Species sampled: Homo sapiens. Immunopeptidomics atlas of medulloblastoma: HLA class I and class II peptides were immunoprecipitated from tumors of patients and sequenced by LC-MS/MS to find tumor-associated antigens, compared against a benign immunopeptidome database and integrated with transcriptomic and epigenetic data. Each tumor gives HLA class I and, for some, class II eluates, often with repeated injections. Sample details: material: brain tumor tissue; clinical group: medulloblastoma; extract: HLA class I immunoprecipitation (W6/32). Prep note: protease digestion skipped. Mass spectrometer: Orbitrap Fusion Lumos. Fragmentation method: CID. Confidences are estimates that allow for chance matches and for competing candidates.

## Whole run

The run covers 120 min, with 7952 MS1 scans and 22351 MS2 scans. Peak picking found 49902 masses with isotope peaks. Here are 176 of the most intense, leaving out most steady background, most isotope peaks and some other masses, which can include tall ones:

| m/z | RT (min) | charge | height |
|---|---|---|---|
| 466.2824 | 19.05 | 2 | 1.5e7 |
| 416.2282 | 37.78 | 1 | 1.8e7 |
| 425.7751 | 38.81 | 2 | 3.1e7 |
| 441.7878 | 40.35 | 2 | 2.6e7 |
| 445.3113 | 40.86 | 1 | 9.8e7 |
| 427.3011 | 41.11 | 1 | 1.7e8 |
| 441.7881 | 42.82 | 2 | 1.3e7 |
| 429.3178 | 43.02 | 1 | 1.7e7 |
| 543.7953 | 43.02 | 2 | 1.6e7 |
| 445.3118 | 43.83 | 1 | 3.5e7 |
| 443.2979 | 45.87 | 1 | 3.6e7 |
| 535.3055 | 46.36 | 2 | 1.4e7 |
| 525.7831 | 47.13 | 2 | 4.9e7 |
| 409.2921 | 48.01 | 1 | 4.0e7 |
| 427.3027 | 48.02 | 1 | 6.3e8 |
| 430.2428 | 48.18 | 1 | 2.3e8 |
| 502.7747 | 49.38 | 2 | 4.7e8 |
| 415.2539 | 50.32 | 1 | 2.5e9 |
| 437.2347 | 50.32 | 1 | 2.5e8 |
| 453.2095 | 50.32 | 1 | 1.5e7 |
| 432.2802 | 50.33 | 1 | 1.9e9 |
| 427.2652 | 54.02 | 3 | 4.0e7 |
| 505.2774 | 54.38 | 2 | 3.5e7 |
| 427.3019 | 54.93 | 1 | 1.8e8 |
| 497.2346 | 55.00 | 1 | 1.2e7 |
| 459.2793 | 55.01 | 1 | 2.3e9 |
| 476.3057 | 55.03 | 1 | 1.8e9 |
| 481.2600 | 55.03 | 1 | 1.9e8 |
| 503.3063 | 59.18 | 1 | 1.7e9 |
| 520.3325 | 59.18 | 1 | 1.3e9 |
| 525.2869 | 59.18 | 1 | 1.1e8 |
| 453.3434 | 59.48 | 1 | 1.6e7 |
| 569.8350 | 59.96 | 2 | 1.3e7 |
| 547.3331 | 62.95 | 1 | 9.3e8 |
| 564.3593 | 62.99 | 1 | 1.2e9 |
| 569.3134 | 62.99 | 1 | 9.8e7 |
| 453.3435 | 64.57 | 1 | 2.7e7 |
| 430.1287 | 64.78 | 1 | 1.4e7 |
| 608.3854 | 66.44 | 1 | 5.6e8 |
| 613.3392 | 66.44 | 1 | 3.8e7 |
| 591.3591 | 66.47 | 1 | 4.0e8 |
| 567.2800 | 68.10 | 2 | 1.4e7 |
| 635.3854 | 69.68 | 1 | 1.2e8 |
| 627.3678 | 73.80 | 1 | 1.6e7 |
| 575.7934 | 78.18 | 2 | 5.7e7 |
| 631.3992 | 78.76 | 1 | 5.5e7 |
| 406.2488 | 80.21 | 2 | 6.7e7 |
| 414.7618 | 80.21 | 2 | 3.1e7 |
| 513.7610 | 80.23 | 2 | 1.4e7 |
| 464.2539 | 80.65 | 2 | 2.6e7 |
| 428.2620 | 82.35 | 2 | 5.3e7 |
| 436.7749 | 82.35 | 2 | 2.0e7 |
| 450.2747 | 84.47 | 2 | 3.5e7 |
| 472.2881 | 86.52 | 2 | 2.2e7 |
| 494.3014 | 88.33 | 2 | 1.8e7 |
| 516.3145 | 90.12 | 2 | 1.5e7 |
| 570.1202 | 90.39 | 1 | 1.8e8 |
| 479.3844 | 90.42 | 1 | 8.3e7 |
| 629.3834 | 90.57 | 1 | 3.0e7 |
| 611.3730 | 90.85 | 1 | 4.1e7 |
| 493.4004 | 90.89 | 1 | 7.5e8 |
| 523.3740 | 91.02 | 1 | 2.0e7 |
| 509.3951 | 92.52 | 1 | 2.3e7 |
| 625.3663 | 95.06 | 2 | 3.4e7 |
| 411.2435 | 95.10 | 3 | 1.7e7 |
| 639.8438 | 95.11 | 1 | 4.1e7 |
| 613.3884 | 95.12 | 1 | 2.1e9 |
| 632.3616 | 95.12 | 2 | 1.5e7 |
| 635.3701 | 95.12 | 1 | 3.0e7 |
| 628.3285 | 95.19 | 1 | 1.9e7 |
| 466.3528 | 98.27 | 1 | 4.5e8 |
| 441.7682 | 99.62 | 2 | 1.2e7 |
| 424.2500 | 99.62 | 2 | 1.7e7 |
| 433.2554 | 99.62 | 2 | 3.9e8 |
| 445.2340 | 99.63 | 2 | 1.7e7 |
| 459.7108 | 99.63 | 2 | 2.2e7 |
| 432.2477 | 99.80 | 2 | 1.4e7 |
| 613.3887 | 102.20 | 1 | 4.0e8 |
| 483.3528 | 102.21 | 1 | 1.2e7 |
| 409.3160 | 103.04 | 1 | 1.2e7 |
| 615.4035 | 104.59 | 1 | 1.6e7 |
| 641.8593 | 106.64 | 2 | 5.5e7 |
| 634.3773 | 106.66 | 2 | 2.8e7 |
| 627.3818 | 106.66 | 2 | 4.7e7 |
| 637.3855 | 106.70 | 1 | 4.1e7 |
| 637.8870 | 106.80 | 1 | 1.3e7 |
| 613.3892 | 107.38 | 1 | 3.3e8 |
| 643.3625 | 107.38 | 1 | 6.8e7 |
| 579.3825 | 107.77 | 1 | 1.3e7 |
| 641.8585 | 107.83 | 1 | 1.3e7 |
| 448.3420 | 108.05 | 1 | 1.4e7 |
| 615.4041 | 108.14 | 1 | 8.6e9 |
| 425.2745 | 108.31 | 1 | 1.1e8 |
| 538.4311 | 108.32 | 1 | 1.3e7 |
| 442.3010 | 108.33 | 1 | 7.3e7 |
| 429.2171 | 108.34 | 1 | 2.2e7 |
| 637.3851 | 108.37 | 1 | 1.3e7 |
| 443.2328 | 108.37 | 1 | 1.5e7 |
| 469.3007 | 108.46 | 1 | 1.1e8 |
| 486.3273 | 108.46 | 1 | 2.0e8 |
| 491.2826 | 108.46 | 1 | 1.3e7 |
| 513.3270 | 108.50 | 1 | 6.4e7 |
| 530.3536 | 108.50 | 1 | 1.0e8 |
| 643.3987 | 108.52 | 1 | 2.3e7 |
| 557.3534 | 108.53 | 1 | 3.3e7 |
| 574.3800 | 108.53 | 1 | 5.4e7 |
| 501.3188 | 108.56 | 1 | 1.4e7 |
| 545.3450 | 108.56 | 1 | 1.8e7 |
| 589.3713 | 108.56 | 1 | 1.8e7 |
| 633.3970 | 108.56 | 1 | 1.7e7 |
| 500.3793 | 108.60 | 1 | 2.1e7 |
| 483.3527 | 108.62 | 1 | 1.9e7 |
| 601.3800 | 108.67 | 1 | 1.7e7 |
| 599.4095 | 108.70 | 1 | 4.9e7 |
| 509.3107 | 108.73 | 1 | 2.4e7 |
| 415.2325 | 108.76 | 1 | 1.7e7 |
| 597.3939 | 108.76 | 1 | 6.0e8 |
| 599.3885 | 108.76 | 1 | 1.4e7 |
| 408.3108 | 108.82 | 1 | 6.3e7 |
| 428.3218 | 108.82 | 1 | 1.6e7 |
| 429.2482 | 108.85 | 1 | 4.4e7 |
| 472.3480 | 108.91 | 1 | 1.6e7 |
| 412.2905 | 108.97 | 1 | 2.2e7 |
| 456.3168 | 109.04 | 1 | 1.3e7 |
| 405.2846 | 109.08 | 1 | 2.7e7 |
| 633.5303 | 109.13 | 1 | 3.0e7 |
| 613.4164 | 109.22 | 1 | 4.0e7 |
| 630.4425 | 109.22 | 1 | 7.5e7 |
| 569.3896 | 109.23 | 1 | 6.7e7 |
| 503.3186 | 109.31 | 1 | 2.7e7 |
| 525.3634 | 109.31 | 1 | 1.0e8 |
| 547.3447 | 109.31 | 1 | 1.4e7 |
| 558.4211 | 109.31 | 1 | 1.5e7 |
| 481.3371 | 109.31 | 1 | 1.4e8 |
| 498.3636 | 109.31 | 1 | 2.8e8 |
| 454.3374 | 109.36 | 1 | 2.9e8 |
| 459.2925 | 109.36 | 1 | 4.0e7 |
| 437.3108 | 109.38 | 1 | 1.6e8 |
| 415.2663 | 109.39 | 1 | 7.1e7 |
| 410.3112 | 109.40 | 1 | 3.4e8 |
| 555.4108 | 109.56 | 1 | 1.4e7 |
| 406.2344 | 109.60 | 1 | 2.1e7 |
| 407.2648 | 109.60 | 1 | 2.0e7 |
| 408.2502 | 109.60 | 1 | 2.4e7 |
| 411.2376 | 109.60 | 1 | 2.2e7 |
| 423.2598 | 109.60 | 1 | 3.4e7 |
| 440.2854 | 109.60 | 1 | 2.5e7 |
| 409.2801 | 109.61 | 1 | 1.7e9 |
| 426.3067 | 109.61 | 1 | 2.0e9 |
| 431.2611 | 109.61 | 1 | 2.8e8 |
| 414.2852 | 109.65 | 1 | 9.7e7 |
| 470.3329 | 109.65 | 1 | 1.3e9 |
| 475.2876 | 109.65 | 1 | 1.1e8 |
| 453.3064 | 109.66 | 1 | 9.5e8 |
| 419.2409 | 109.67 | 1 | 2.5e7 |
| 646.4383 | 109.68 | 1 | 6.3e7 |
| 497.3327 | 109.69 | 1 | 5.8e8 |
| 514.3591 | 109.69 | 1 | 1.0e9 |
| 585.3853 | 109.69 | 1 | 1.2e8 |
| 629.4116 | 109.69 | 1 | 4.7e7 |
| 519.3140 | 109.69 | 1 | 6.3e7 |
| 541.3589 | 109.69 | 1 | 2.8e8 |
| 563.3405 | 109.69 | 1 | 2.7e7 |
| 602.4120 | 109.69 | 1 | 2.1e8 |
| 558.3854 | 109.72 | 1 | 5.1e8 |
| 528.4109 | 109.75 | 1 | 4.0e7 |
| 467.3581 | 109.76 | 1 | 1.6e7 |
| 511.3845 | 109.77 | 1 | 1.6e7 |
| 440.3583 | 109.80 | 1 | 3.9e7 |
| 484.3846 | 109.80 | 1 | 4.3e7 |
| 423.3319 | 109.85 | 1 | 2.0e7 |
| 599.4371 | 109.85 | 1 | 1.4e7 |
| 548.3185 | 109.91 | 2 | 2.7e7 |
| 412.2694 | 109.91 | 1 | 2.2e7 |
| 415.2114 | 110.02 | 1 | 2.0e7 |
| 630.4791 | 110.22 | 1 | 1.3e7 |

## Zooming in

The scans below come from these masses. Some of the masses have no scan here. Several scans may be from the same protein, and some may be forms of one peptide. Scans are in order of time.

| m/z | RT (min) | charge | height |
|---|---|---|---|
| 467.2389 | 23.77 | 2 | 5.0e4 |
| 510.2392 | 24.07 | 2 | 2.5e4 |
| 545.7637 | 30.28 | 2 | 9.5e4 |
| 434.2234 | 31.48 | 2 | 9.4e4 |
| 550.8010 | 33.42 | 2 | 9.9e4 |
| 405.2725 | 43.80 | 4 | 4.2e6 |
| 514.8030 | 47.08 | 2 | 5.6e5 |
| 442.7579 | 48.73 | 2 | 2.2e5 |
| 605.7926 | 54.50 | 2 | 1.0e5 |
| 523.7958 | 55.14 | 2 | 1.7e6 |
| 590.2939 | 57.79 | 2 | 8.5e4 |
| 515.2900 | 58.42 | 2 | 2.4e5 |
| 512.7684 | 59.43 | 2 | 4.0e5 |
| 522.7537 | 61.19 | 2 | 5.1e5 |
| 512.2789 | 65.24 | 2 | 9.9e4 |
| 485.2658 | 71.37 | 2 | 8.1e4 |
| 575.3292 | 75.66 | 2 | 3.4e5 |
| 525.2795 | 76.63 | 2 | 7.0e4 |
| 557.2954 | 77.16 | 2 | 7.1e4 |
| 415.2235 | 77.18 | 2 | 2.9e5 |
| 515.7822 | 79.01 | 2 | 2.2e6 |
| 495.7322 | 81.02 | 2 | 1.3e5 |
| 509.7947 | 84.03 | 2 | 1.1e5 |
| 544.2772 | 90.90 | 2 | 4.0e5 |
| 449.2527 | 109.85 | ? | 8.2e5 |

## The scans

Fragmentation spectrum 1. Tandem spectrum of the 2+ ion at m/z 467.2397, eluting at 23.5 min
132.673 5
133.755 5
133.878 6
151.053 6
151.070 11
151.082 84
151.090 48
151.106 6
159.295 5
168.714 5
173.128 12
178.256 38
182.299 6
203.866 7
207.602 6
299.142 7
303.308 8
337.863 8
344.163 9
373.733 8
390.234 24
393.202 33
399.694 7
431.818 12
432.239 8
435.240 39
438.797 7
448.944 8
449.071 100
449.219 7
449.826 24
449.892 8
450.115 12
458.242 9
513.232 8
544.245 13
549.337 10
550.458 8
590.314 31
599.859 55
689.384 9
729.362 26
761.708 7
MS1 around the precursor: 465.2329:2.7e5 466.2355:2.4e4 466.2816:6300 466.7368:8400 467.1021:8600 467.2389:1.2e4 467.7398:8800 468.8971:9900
What each peak is: b3 344.163; y4 390.234; b8-H2O 2+ 399.694; parent-CH4SO 2+ 435.240; b5 544.245; y6 590.314; y7 689.384; b7 729.362
First choice: M[+15.9949]PVAEGKSV
Estimated probability: 0.99

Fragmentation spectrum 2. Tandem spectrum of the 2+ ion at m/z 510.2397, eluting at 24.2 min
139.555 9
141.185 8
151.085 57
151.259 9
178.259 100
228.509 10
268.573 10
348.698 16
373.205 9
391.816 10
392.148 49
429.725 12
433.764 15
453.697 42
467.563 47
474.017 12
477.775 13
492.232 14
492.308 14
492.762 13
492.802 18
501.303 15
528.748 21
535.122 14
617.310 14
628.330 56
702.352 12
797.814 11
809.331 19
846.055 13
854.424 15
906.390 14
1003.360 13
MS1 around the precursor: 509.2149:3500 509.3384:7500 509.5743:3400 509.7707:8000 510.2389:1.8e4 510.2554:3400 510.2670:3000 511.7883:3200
What each peak is: y3 392.148; y8 2+ 453.697; b6 628.330; y7 809.331; b8 854.424; y8 906.390
First choice: IPKSSDPEM[+15.9949]
Estimated probability: 0.90

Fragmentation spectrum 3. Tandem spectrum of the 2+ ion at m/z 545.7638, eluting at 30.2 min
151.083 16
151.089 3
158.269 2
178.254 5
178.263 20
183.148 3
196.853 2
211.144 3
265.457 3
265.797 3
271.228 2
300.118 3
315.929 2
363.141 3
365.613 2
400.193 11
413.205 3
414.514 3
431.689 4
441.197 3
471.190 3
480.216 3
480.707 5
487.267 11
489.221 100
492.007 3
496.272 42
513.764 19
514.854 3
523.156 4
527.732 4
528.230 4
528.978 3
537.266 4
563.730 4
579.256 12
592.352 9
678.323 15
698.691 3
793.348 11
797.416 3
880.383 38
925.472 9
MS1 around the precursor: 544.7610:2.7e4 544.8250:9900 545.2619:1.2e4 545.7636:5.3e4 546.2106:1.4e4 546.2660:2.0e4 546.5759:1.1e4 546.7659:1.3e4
What each peak is: a2 183.148; b2 211.144; int PSD 300.118; b4 413.205; y7-H2O 2+ 431.689; y8-H2O 2+ 480.216; y8-NH3 2+ 480.707; y8 2+ 489.221; parent-CH4SO 2+ 513.764; y4 579.256; y5 678.323; y6 793.348; b7 797.416; y7 880.383; b8 925.472
First choice: LPSDVREQM[+15.9949]
Estimated probability: 0.99

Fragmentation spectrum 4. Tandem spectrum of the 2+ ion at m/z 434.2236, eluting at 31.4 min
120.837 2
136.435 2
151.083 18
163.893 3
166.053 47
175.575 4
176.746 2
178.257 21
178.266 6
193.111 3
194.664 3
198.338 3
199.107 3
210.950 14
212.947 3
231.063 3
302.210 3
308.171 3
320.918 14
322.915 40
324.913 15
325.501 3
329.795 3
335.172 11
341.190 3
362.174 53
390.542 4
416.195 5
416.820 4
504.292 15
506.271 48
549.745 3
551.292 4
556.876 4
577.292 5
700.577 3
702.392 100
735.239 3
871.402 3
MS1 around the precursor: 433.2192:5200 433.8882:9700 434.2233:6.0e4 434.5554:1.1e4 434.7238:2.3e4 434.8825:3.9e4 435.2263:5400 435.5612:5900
What each peak is: y1 166.053; b2 199.107; a3 308.171; y6 2+ 335.172; y3 362.174; b5 506.271; b7 702.392
First choice: TPHVAPVM[+15.9949]
Estimated probability: 0.85

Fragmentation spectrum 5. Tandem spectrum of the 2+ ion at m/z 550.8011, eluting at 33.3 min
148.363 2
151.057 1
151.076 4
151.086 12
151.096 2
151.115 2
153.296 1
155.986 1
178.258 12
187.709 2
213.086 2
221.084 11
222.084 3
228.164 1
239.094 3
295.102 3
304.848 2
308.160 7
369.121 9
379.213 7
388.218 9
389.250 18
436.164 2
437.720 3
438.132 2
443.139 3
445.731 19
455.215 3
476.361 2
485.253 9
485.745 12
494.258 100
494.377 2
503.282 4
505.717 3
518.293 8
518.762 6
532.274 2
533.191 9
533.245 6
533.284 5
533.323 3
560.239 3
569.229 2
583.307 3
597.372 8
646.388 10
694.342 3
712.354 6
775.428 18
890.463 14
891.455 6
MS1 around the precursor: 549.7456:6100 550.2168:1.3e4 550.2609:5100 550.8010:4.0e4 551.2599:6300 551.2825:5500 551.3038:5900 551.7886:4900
What each peak is: int PD 213.086; b3-H2O 308.160; y6-H2O 2+ 379.213; y6 2+ 388.218; y3 389.250; y7 2+ 445.731; b4 455.215; b8 2+ 485.253; y8-NH3 2+ 485.745; y8 2+ 494.258; y4 518.293; b5 583.307; y5 646.388; b6-H2O 694.342; b6 712.354; y6 775.428; y7 890.463
First choice: IPDEKETRL
Estimated probability: 0.99

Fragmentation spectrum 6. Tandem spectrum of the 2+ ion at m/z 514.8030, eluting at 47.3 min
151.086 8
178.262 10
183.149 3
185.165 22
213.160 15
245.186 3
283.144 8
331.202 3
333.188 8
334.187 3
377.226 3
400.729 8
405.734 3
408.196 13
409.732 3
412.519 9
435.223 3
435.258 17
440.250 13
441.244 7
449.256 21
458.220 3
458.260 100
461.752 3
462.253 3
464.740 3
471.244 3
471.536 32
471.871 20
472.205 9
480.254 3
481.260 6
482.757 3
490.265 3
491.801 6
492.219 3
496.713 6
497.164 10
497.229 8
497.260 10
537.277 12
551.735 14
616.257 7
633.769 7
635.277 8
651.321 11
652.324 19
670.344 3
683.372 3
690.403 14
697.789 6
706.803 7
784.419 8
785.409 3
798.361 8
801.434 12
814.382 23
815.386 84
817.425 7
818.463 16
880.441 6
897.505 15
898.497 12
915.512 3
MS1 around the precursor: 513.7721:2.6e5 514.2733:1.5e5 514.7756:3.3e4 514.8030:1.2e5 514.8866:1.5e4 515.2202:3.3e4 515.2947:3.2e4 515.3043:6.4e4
What each peak is: a2 183.149; y2 245.186; b6-H2O 2+ 333.188; y7-H2O 2+ 400.729; y7 2+ 409.732; b8-H2O 2+ 440.250; int PQSK 441.244; b8 2+ 449.256; y8 2+ 458.260; b6 683.372; y6 690.403; b7 784.419; y7-NH3 801.434; y7 818.463; b8 897.505; y8 915.512
First choice: LPQSKETLL
Estimated probability: 0.99
Likely also present: VLYNGFTGR (2+, m/z 513.77): b2 213.160; y4 480.254; b4 490.265; y5 537.277; y6 651.321; y7 814.382

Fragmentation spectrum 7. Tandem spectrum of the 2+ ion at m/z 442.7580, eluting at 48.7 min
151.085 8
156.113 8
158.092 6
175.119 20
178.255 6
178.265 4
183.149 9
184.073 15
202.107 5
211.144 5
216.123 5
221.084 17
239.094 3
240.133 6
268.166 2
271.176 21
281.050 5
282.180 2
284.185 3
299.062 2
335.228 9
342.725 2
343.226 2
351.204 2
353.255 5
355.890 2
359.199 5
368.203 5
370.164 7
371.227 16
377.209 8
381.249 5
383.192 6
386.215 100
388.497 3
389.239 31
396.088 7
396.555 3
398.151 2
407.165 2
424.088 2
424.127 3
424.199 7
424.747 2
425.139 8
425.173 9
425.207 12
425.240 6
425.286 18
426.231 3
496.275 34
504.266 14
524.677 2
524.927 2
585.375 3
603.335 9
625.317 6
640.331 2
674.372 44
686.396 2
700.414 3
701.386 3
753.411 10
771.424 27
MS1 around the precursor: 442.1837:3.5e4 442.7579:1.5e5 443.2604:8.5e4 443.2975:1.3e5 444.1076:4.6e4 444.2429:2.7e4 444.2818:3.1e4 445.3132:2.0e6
What each peak is: a2 183.149; b2 211.144; int PAV 268.166; b3 282.180; a4 353.255; b7-H2O 2+ 368.203; y3-H2O 371.227; b7 2+ 377.209; b4 381.249; int PAVD 383.192; y7 2+ 386.215; y3 389.239; b5 496.275; y4 504.266; y5 603.335; b6 625.317; int PAVDEK 640.331; y6 674.372; b7 753.411; y7 771.424
First choice: LPAVDEKL
Estimated probability: 0.99

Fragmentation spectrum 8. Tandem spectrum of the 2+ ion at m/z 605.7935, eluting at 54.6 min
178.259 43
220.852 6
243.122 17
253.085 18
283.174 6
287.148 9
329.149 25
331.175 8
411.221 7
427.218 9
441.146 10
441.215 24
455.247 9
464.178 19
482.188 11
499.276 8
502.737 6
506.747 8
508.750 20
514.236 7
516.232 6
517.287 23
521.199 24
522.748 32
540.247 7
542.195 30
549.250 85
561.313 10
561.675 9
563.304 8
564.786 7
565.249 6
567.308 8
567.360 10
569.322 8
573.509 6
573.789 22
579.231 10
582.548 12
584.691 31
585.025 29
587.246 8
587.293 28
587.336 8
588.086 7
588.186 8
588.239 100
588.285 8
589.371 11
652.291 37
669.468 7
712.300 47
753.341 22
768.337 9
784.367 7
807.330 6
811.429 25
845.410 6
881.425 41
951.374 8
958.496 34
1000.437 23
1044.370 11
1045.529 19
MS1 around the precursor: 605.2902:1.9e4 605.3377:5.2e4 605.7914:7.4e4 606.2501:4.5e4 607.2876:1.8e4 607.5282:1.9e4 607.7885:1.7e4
What each peak is: y2 253.085; b4 427.218; y9-H2O 2+ 540.247; y9 2+ 549.250; parent-CH4SO 2+ 573.789; y6 784.367; b7 811.429; b8 958.496; y8 1000.437; b9 1045.529
First choice: LPSERLDFSM[+15.9949]
Estimated probability: 0.99

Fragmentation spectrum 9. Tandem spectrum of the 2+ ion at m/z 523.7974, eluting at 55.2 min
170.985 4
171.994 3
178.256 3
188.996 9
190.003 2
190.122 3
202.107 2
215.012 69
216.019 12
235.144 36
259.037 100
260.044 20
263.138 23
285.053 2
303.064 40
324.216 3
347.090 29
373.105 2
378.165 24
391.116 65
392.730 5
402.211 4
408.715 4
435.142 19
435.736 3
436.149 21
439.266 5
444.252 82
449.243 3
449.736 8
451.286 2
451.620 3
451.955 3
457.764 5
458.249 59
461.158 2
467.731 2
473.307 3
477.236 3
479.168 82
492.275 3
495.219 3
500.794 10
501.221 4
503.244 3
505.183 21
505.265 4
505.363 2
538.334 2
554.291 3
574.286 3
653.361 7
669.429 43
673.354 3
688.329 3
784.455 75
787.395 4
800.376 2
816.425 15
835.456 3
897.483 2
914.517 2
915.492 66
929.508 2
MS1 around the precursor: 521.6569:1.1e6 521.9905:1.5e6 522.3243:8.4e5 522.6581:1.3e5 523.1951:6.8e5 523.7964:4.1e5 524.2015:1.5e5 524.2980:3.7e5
What each peak is: a2 235.144; b2 263.138; b3 378.165; y7 2+ 392.730; b7 2+ 408.715; int PVNK 439.266; b8-H2O 2+ 449.243; b8-NH3 2+ 449.736; b8 2+ 458.249; y4 473.307; int PVNKV 538.334; b5 574.286; y6 669.429; b6 688.329; y7 784.455; b7 816.425; b8-H2O 897.483; b8 915.492
First choice: YVDPVNKVL
Estimated probability: 0.99

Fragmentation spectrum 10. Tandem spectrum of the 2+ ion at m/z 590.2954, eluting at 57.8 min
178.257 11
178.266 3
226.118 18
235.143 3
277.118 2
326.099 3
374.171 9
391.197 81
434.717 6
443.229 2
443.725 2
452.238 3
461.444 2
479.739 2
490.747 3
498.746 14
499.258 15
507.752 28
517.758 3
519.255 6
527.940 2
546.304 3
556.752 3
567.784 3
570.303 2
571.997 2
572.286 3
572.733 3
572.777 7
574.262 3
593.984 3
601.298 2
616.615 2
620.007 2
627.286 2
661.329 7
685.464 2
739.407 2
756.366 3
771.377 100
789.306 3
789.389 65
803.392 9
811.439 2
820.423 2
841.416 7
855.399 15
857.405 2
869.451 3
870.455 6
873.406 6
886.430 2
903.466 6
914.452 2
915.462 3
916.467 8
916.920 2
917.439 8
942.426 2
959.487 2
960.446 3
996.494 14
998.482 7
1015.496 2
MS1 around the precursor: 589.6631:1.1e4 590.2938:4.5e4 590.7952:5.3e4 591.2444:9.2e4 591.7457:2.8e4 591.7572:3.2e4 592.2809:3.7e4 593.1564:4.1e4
What each peak is: int QP 226.118; b2 277.118; y3-NH3 374.171; y3 391.197; b7-H2O 2+ 434.717; y7-H2O 2+ 443.229; b7 2+ 443.725; y7 2+ 452.238; b8-H2O 2+ 498.746; b8 2+ 507.752; y4 519.255; b4 546.304; b5 661.329; b6-H2O 771.377; b6 789.389; y7 903.466; b8-H2O 996.494
First choice: EFLRDQPQF
Estimated probability: 0.99

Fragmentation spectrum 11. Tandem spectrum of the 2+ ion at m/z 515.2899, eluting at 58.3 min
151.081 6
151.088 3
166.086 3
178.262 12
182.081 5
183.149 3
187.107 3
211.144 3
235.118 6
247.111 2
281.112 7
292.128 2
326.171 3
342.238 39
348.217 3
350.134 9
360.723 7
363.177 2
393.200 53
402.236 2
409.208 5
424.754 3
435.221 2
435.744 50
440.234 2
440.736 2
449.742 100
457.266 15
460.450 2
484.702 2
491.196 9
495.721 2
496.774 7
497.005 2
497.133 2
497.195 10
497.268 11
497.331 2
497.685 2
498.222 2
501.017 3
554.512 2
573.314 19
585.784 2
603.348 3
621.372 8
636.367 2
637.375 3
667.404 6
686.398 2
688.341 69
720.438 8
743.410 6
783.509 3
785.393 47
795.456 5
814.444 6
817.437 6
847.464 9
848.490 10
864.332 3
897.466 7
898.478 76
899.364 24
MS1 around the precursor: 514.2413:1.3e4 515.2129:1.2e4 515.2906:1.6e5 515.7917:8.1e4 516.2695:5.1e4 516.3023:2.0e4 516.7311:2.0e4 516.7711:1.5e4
What each peak is: int PI-CO 183.149; int PI 211.144; b2 235.118; int PID 326.171; y3 342.238; b3 363.177; b7 2+ 393.200; b8-H2O 2+ 440.736; b8 2+ 449.742; y4 457.266; b5 573.314; y6 667.404; b6 688.341; b7 785.393; y7 795.456; b8 898.478
First choice: HPQPIDPLL
Estimated probability: 0.99

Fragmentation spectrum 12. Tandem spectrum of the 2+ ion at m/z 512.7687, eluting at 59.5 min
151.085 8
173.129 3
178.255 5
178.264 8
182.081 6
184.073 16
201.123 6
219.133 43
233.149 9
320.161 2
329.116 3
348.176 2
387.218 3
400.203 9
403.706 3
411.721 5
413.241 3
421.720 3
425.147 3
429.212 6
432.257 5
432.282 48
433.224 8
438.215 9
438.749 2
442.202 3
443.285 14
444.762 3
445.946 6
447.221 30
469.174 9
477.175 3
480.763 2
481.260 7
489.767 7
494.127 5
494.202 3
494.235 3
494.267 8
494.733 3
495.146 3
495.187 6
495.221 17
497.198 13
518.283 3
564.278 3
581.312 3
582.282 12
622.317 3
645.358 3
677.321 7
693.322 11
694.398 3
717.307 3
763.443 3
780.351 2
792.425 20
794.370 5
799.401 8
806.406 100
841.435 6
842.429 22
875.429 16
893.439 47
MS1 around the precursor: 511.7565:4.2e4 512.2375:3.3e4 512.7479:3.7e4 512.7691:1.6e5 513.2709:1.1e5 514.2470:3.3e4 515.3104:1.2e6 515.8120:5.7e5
What each peak is: y2-H2O 201.123; y2 219.133; b7 2+ 403.706; y7-H2O 2+ 411.721; b8-H2O 2+ 438.215; b8 2+ 447.221; b5 564.278; b6 693.322; b7 806.406; b8-H2O 875.429; b8 893.439
First choice: SPHLEEISL
Estimated probability: 0.99

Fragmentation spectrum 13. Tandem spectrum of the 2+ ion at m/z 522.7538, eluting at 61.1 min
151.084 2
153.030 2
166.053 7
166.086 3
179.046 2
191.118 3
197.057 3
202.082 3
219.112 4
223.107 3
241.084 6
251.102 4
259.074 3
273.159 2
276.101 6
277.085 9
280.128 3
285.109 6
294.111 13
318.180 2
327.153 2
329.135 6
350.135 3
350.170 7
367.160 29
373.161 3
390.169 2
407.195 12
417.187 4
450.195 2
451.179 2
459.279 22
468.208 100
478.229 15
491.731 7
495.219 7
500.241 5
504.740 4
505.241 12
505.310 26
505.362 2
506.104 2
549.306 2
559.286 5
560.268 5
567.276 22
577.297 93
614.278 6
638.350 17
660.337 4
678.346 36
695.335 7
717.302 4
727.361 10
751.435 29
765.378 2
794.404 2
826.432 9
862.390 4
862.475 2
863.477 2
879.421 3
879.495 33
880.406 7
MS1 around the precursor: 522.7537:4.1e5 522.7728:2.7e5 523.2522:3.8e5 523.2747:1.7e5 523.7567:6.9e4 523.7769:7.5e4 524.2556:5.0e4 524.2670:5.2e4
What each peak is: y1 166.086; int SN 202.082; a2 223.107; b2 251.102; y2 280.128; y3-NH3 350.135; b3 350.170; y3 367.160; y4-H2O 450.195; y4-NH3 451.179; y4 468.208; b4 478.229; a5 549.306; b5-H2O 559.286; b5-NH3 560.268; y5 567.276; b5 577.297; b6-H2O 660.337; b6 678.346; y6 695.335; b7 765.378; y7 794.404; b8-NH3 862.390; b8 879.421
First choice: SYVQVTSNF
Estimated probability: 0.99
Likely also present: FAVLEDHTL (2+, m/z 522.77): b2 219.112; b3 318.180; y5 614.278; y6 727.361; y7 826.432

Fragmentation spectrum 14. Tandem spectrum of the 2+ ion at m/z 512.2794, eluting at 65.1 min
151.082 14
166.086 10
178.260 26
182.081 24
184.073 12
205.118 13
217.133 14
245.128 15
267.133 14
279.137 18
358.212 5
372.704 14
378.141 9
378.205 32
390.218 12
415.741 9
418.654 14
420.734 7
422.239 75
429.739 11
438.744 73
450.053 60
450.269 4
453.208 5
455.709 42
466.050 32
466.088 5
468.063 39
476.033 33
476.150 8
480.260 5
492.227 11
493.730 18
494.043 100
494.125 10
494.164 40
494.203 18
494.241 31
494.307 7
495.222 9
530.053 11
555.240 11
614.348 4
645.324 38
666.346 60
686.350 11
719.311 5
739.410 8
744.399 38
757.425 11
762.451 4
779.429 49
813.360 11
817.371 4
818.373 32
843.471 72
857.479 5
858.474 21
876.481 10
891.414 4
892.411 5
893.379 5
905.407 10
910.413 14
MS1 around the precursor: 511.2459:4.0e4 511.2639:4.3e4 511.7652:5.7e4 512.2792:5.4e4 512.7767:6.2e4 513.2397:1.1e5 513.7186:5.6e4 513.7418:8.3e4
What each peak is: y1 166.086; a2 217.133; b2 245.128; y2 267.133; b3 358.212; y7 2+ 390.218; b8-H2O 2+ 420.734; b8 2+ 429.739; y8 2+ 438.744; y6 666.346; b7-H2O 739.410; b7 757.425; y7 779.429; b8 858.474; y8 876.481
First choice: FPIGDKVTF
Estimated probability: 0.99

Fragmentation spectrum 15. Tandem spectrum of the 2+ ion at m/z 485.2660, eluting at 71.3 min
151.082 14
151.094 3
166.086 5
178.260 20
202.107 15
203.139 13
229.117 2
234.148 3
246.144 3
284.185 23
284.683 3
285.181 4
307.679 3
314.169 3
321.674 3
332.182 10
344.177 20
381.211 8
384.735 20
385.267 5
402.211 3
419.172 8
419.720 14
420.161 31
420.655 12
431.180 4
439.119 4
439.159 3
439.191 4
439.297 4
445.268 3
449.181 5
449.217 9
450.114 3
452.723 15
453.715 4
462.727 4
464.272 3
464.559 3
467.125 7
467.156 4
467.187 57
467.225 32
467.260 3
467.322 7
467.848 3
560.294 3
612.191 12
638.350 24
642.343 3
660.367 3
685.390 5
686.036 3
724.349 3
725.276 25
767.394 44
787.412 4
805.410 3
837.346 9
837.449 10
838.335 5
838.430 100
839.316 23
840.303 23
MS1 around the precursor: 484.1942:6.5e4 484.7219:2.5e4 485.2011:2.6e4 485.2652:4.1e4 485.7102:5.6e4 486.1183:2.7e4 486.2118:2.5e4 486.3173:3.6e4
What each peak is: y2 203.139; y3-H2O 314.169; y3 332.182; y4 445.268; y5 560.294; b6 638.350; b7 767.394; b8 838.430
First choice: APIQDLEAL
Estimated probability: 0.80
Not ruled out: PVAEQIEAI, probability 0.15

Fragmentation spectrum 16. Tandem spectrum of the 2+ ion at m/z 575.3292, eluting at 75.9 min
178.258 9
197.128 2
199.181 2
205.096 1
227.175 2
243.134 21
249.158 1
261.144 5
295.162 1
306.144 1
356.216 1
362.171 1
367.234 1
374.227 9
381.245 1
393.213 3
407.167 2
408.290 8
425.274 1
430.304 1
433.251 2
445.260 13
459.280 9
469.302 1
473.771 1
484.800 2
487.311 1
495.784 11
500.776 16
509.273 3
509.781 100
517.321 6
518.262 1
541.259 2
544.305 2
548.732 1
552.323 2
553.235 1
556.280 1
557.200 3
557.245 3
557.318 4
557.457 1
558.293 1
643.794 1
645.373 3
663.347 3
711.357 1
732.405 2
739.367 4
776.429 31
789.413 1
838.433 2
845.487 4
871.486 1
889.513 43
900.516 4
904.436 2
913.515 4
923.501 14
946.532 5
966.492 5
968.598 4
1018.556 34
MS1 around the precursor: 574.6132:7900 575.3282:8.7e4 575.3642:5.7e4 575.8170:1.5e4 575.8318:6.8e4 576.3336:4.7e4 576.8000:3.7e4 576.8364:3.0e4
What each peak is: int IL-CO 199.181; int IL 227.175; y2-H2O 243.134; y2 261.144; y3-H2O 356.216; y3 374.227; b3 433.251; b7 2+ 445.260; y4-H2O 469.302; y4 487.311; b8-H2O 2+ 500.776; b8 2+ 509.781; b5 663.347; b6 776.429; b7 889.513; b8 1018.556
First choice: RYLETILEI
Estimated probability: 0.99

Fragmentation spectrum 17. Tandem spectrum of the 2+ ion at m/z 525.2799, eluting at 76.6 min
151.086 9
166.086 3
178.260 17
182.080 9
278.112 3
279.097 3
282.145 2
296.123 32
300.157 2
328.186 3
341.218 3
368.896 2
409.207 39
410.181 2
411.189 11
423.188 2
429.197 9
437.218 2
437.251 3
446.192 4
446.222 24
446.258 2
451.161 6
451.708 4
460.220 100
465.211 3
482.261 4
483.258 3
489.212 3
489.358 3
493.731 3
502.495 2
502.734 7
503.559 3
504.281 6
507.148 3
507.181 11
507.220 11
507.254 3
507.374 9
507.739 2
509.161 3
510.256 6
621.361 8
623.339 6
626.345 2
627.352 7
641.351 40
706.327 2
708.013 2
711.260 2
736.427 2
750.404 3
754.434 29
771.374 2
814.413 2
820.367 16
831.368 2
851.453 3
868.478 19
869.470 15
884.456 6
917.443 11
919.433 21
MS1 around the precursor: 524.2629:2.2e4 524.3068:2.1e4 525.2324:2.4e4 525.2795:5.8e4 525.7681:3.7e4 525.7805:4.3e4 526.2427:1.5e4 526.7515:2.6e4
What each peak is: y1 182.080; y2-H2O 278.112; y2-NH3 279.097; b3-H2O 282.145; y2 296.123; b3 300.157; int VEV 328.186; int LLN 341.218; y3 409.207; b4-H2O 411.189; b4 429.197; y4-H2O 504.281; b5-H2O 510.256; y5 621.361; b6-H2O 623.339; b6 641.351; b7-H2O 736.427; y6 750.404; b7 754.434; b8-NH3 851.453; b8 868.478
First choice: EAVEVLLNY
Estimated probability: 0.99

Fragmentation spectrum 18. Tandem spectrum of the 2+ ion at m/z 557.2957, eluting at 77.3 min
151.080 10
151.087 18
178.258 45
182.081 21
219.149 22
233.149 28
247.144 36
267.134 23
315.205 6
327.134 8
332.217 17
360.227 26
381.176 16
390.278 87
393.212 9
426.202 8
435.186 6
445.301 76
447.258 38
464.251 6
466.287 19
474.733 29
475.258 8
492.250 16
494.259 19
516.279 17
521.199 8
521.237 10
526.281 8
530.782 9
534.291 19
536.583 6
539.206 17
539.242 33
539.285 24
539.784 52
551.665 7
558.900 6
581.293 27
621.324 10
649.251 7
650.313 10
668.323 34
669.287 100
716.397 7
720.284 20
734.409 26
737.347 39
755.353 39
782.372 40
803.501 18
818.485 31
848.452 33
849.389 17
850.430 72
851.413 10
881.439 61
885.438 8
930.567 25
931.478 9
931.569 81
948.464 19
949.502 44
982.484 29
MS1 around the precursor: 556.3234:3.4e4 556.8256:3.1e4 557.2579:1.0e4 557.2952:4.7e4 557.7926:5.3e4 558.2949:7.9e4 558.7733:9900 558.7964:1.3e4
What each peak is: y2 233.149; b2 327.134; y3 332.217; b3 426.202; y4 445.301; b6 669.287; b7 782.372; b8 881.439; b9 982.484
First choice: YYVGGEIVTI
Estimated probability: 0.99
Likely also present: VFISSSLNTF (2+, m/z 557.79): b2 247.144; y2 267.134; b3 360.227; y3 381.176; b4 447.258; y4 494.259; b5 534.291; y5 581.293; b6 621.324; y6 668.323; b7 734.409; y7 755.353; b8 848.452; b9 949.502

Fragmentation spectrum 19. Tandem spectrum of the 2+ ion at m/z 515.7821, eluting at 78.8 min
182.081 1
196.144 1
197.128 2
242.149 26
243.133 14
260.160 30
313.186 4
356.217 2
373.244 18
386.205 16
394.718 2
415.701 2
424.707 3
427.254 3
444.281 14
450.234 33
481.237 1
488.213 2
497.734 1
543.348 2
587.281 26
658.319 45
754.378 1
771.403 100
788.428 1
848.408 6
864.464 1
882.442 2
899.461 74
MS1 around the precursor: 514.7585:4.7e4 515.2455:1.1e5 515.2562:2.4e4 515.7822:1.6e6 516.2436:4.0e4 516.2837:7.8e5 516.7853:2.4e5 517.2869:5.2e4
What each peak is: y2-H2O 242.149; y2-NH3 243.133; y2 260.160; int AIQ 313.186; y3-NH3 356.217; y3 373.244; y4-NH3 427.254; y4 444.281; b4 488.213; y5 543.348; b5 587.281; b6 658.319; b7-NH3 754.378; b7 771.403; b8-NH3 882.442; b8 899.461
First choice: FPDQVAIQL
Estimated probability: 0.95

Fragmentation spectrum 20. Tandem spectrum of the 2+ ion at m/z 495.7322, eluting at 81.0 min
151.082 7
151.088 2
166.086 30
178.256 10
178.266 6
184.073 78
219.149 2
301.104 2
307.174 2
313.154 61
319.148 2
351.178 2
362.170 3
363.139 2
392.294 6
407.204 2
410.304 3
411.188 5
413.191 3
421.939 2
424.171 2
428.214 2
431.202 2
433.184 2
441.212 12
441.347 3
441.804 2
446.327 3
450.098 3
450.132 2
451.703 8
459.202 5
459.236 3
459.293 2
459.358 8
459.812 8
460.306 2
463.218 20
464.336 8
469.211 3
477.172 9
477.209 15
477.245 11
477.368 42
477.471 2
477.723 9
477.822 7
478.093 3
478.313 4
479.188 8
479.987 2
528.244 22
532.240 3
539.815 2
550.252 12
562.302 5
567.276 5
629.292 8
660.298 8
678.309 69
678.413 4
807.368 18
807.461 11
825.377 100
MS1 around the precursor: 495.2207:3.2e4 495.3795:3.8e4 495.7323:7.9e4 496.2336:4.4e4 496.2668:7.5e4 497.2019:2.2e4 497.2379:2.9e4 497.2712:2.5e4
What each peak is: y1 166.086; a2 219.149; y2 313.154; b3 362.170; y3 441.212; b4 463.218; y4 528.244; b5-H2O 532.240; b5 550.252; y5 629.292; b6-H2O 660.298; b6 678.309; b7-H2O 807.368; b7 825.377
First choice: VFDTSQFF
Estimated probability: 0.99

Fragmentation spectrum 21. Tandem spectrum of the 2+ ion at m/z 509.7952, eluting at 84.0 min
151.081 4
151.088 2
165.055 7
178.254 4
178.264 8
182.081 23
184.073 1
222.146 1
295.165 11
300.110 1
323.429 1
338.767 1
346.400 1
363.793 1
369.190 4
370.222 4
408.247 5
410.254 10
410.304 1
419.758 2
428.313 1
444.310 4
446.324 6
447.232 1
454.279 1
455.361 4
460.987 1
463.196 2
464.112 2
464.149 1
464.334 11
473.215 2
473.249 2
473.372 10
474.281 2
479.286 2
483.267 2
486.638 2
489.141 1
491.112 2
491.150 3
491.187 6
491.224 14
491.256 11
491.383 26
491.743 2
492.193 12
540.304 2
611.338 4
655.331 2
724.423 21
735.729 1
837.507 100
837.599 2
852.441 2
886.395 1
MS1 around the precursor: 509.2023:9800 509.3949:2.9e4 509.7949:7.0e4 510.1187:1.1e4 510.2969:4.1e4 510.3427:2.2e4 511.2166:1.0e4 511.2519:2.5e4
What each peak is: y1 182.081; y2 295.165; y3 408.247; y4 479.286; b5 540.304; b6 611.338; b7 724.423; b8 837.507
First choice: VPTELALLY
Estimated probability: 0.95

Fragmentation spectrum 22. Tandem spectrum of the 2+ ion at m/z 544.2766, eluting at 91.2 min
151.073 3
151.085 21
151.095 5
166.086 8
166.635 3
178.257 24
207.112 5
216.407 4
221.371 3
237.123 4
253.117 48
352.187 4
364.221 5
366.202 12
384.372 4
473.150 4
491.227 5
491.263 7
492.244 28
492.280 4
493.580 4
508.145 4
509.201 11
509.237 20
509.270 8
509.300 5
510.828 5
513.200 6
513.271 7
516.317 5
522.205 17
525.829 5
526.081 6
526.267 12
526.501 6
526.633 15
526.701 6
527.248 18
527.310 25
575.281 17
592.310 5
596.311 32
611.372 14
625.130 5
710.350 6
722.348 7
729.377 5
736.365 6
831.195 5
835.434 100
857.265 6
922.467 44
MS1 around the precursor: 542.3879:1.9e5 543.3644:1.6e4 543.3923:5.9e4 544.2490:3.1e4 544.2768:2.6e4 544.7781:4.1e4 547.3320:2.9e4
What each peak is: y1 166.086; a2 237.123; y2 253.117; y3 352.187; b4 492.244; y5 596.311; y6 710.350; b6 736.365; b7 835.434; b8 922.467
First choice: TYINPFVSF
Estimated probability: 0.99

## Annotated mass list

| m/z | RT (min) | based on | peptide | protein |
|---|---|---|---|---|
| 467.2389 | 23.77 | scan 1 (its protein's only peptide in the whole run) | M[+15.9949]PVAEGKSV | MED20 (rests on one peptide) |
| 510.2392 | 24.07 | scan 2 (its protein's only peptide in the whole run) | IPKSSDPEM[+15.9949] | TFE3 (rests on one peptide) |
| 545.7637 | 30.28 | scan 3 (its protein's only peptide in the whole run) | LPSDVREQM[+15.9949] | LRRC8C (rests on one peptide) |
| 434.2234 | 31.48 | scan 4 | TPHVAPVM[+15.9949] | PGAP1 |
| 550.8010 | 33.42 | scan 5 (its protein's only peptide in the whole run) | IPDEKETRL | USP15 (rests on one peptide) |
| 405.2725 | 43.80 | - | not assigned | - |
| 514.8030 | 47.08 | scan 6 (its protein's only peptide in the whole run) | LPQSKETLL | MED22 (rests on one peptide) |
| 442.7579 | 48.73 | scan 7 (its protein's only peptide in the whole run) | LPAVDEKL | APOC2 (rests on one peptide) |
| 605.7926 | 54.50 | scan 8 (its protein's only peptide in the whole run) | LPSERLDFSM[+15.9949] | PRPH (rests on one peptide) |
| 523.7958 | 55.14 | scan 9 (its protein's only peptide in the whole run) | YVDPVNKVL | PDPK1 (rests on one peptide) |
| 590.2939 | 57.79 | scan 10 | EFLRDQPQF | RAD23A |
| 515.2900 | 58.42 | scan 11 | HPQPIDPLL | CAND1 |
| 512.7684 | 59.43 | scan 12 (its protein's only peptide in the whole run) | SPHLEEISL | NLRC5 (rests on one peptide) |
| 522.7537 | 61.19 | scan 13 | SYVQVTSNF | AFF4 |
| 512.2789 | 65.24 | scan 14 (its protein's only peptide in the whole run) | FPIGDKVTF | ABLIM3 (rests on one peptide) |
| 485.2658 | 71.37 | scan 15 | APIQDLEAL (uncertain) | ATXN10, if the peptide is right |
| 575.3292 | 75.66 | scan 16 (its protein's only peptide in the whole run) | RYLETILEI | NAIP (rests on one peptide) |
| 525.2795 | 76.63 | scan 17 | EAVEVLLNY | IVNS1ABP |
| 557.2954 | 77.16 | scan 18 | YYVGGEIVTI | COPB2 |
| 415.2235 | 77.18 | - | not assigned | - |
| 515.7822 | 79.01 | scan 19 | FPDQVAIQL | PYGL |
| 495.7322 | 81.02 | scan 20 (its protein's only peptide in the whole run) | VFDTSQFF | IRF8 (rests on one peptide) |
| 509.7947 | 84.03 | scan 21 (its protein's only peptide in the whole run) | VPTELALLY | TMEM19 (rests on one peptide) |
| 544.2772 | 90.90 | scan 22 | TYINPFVSF | SEC24A (or a close relative) |
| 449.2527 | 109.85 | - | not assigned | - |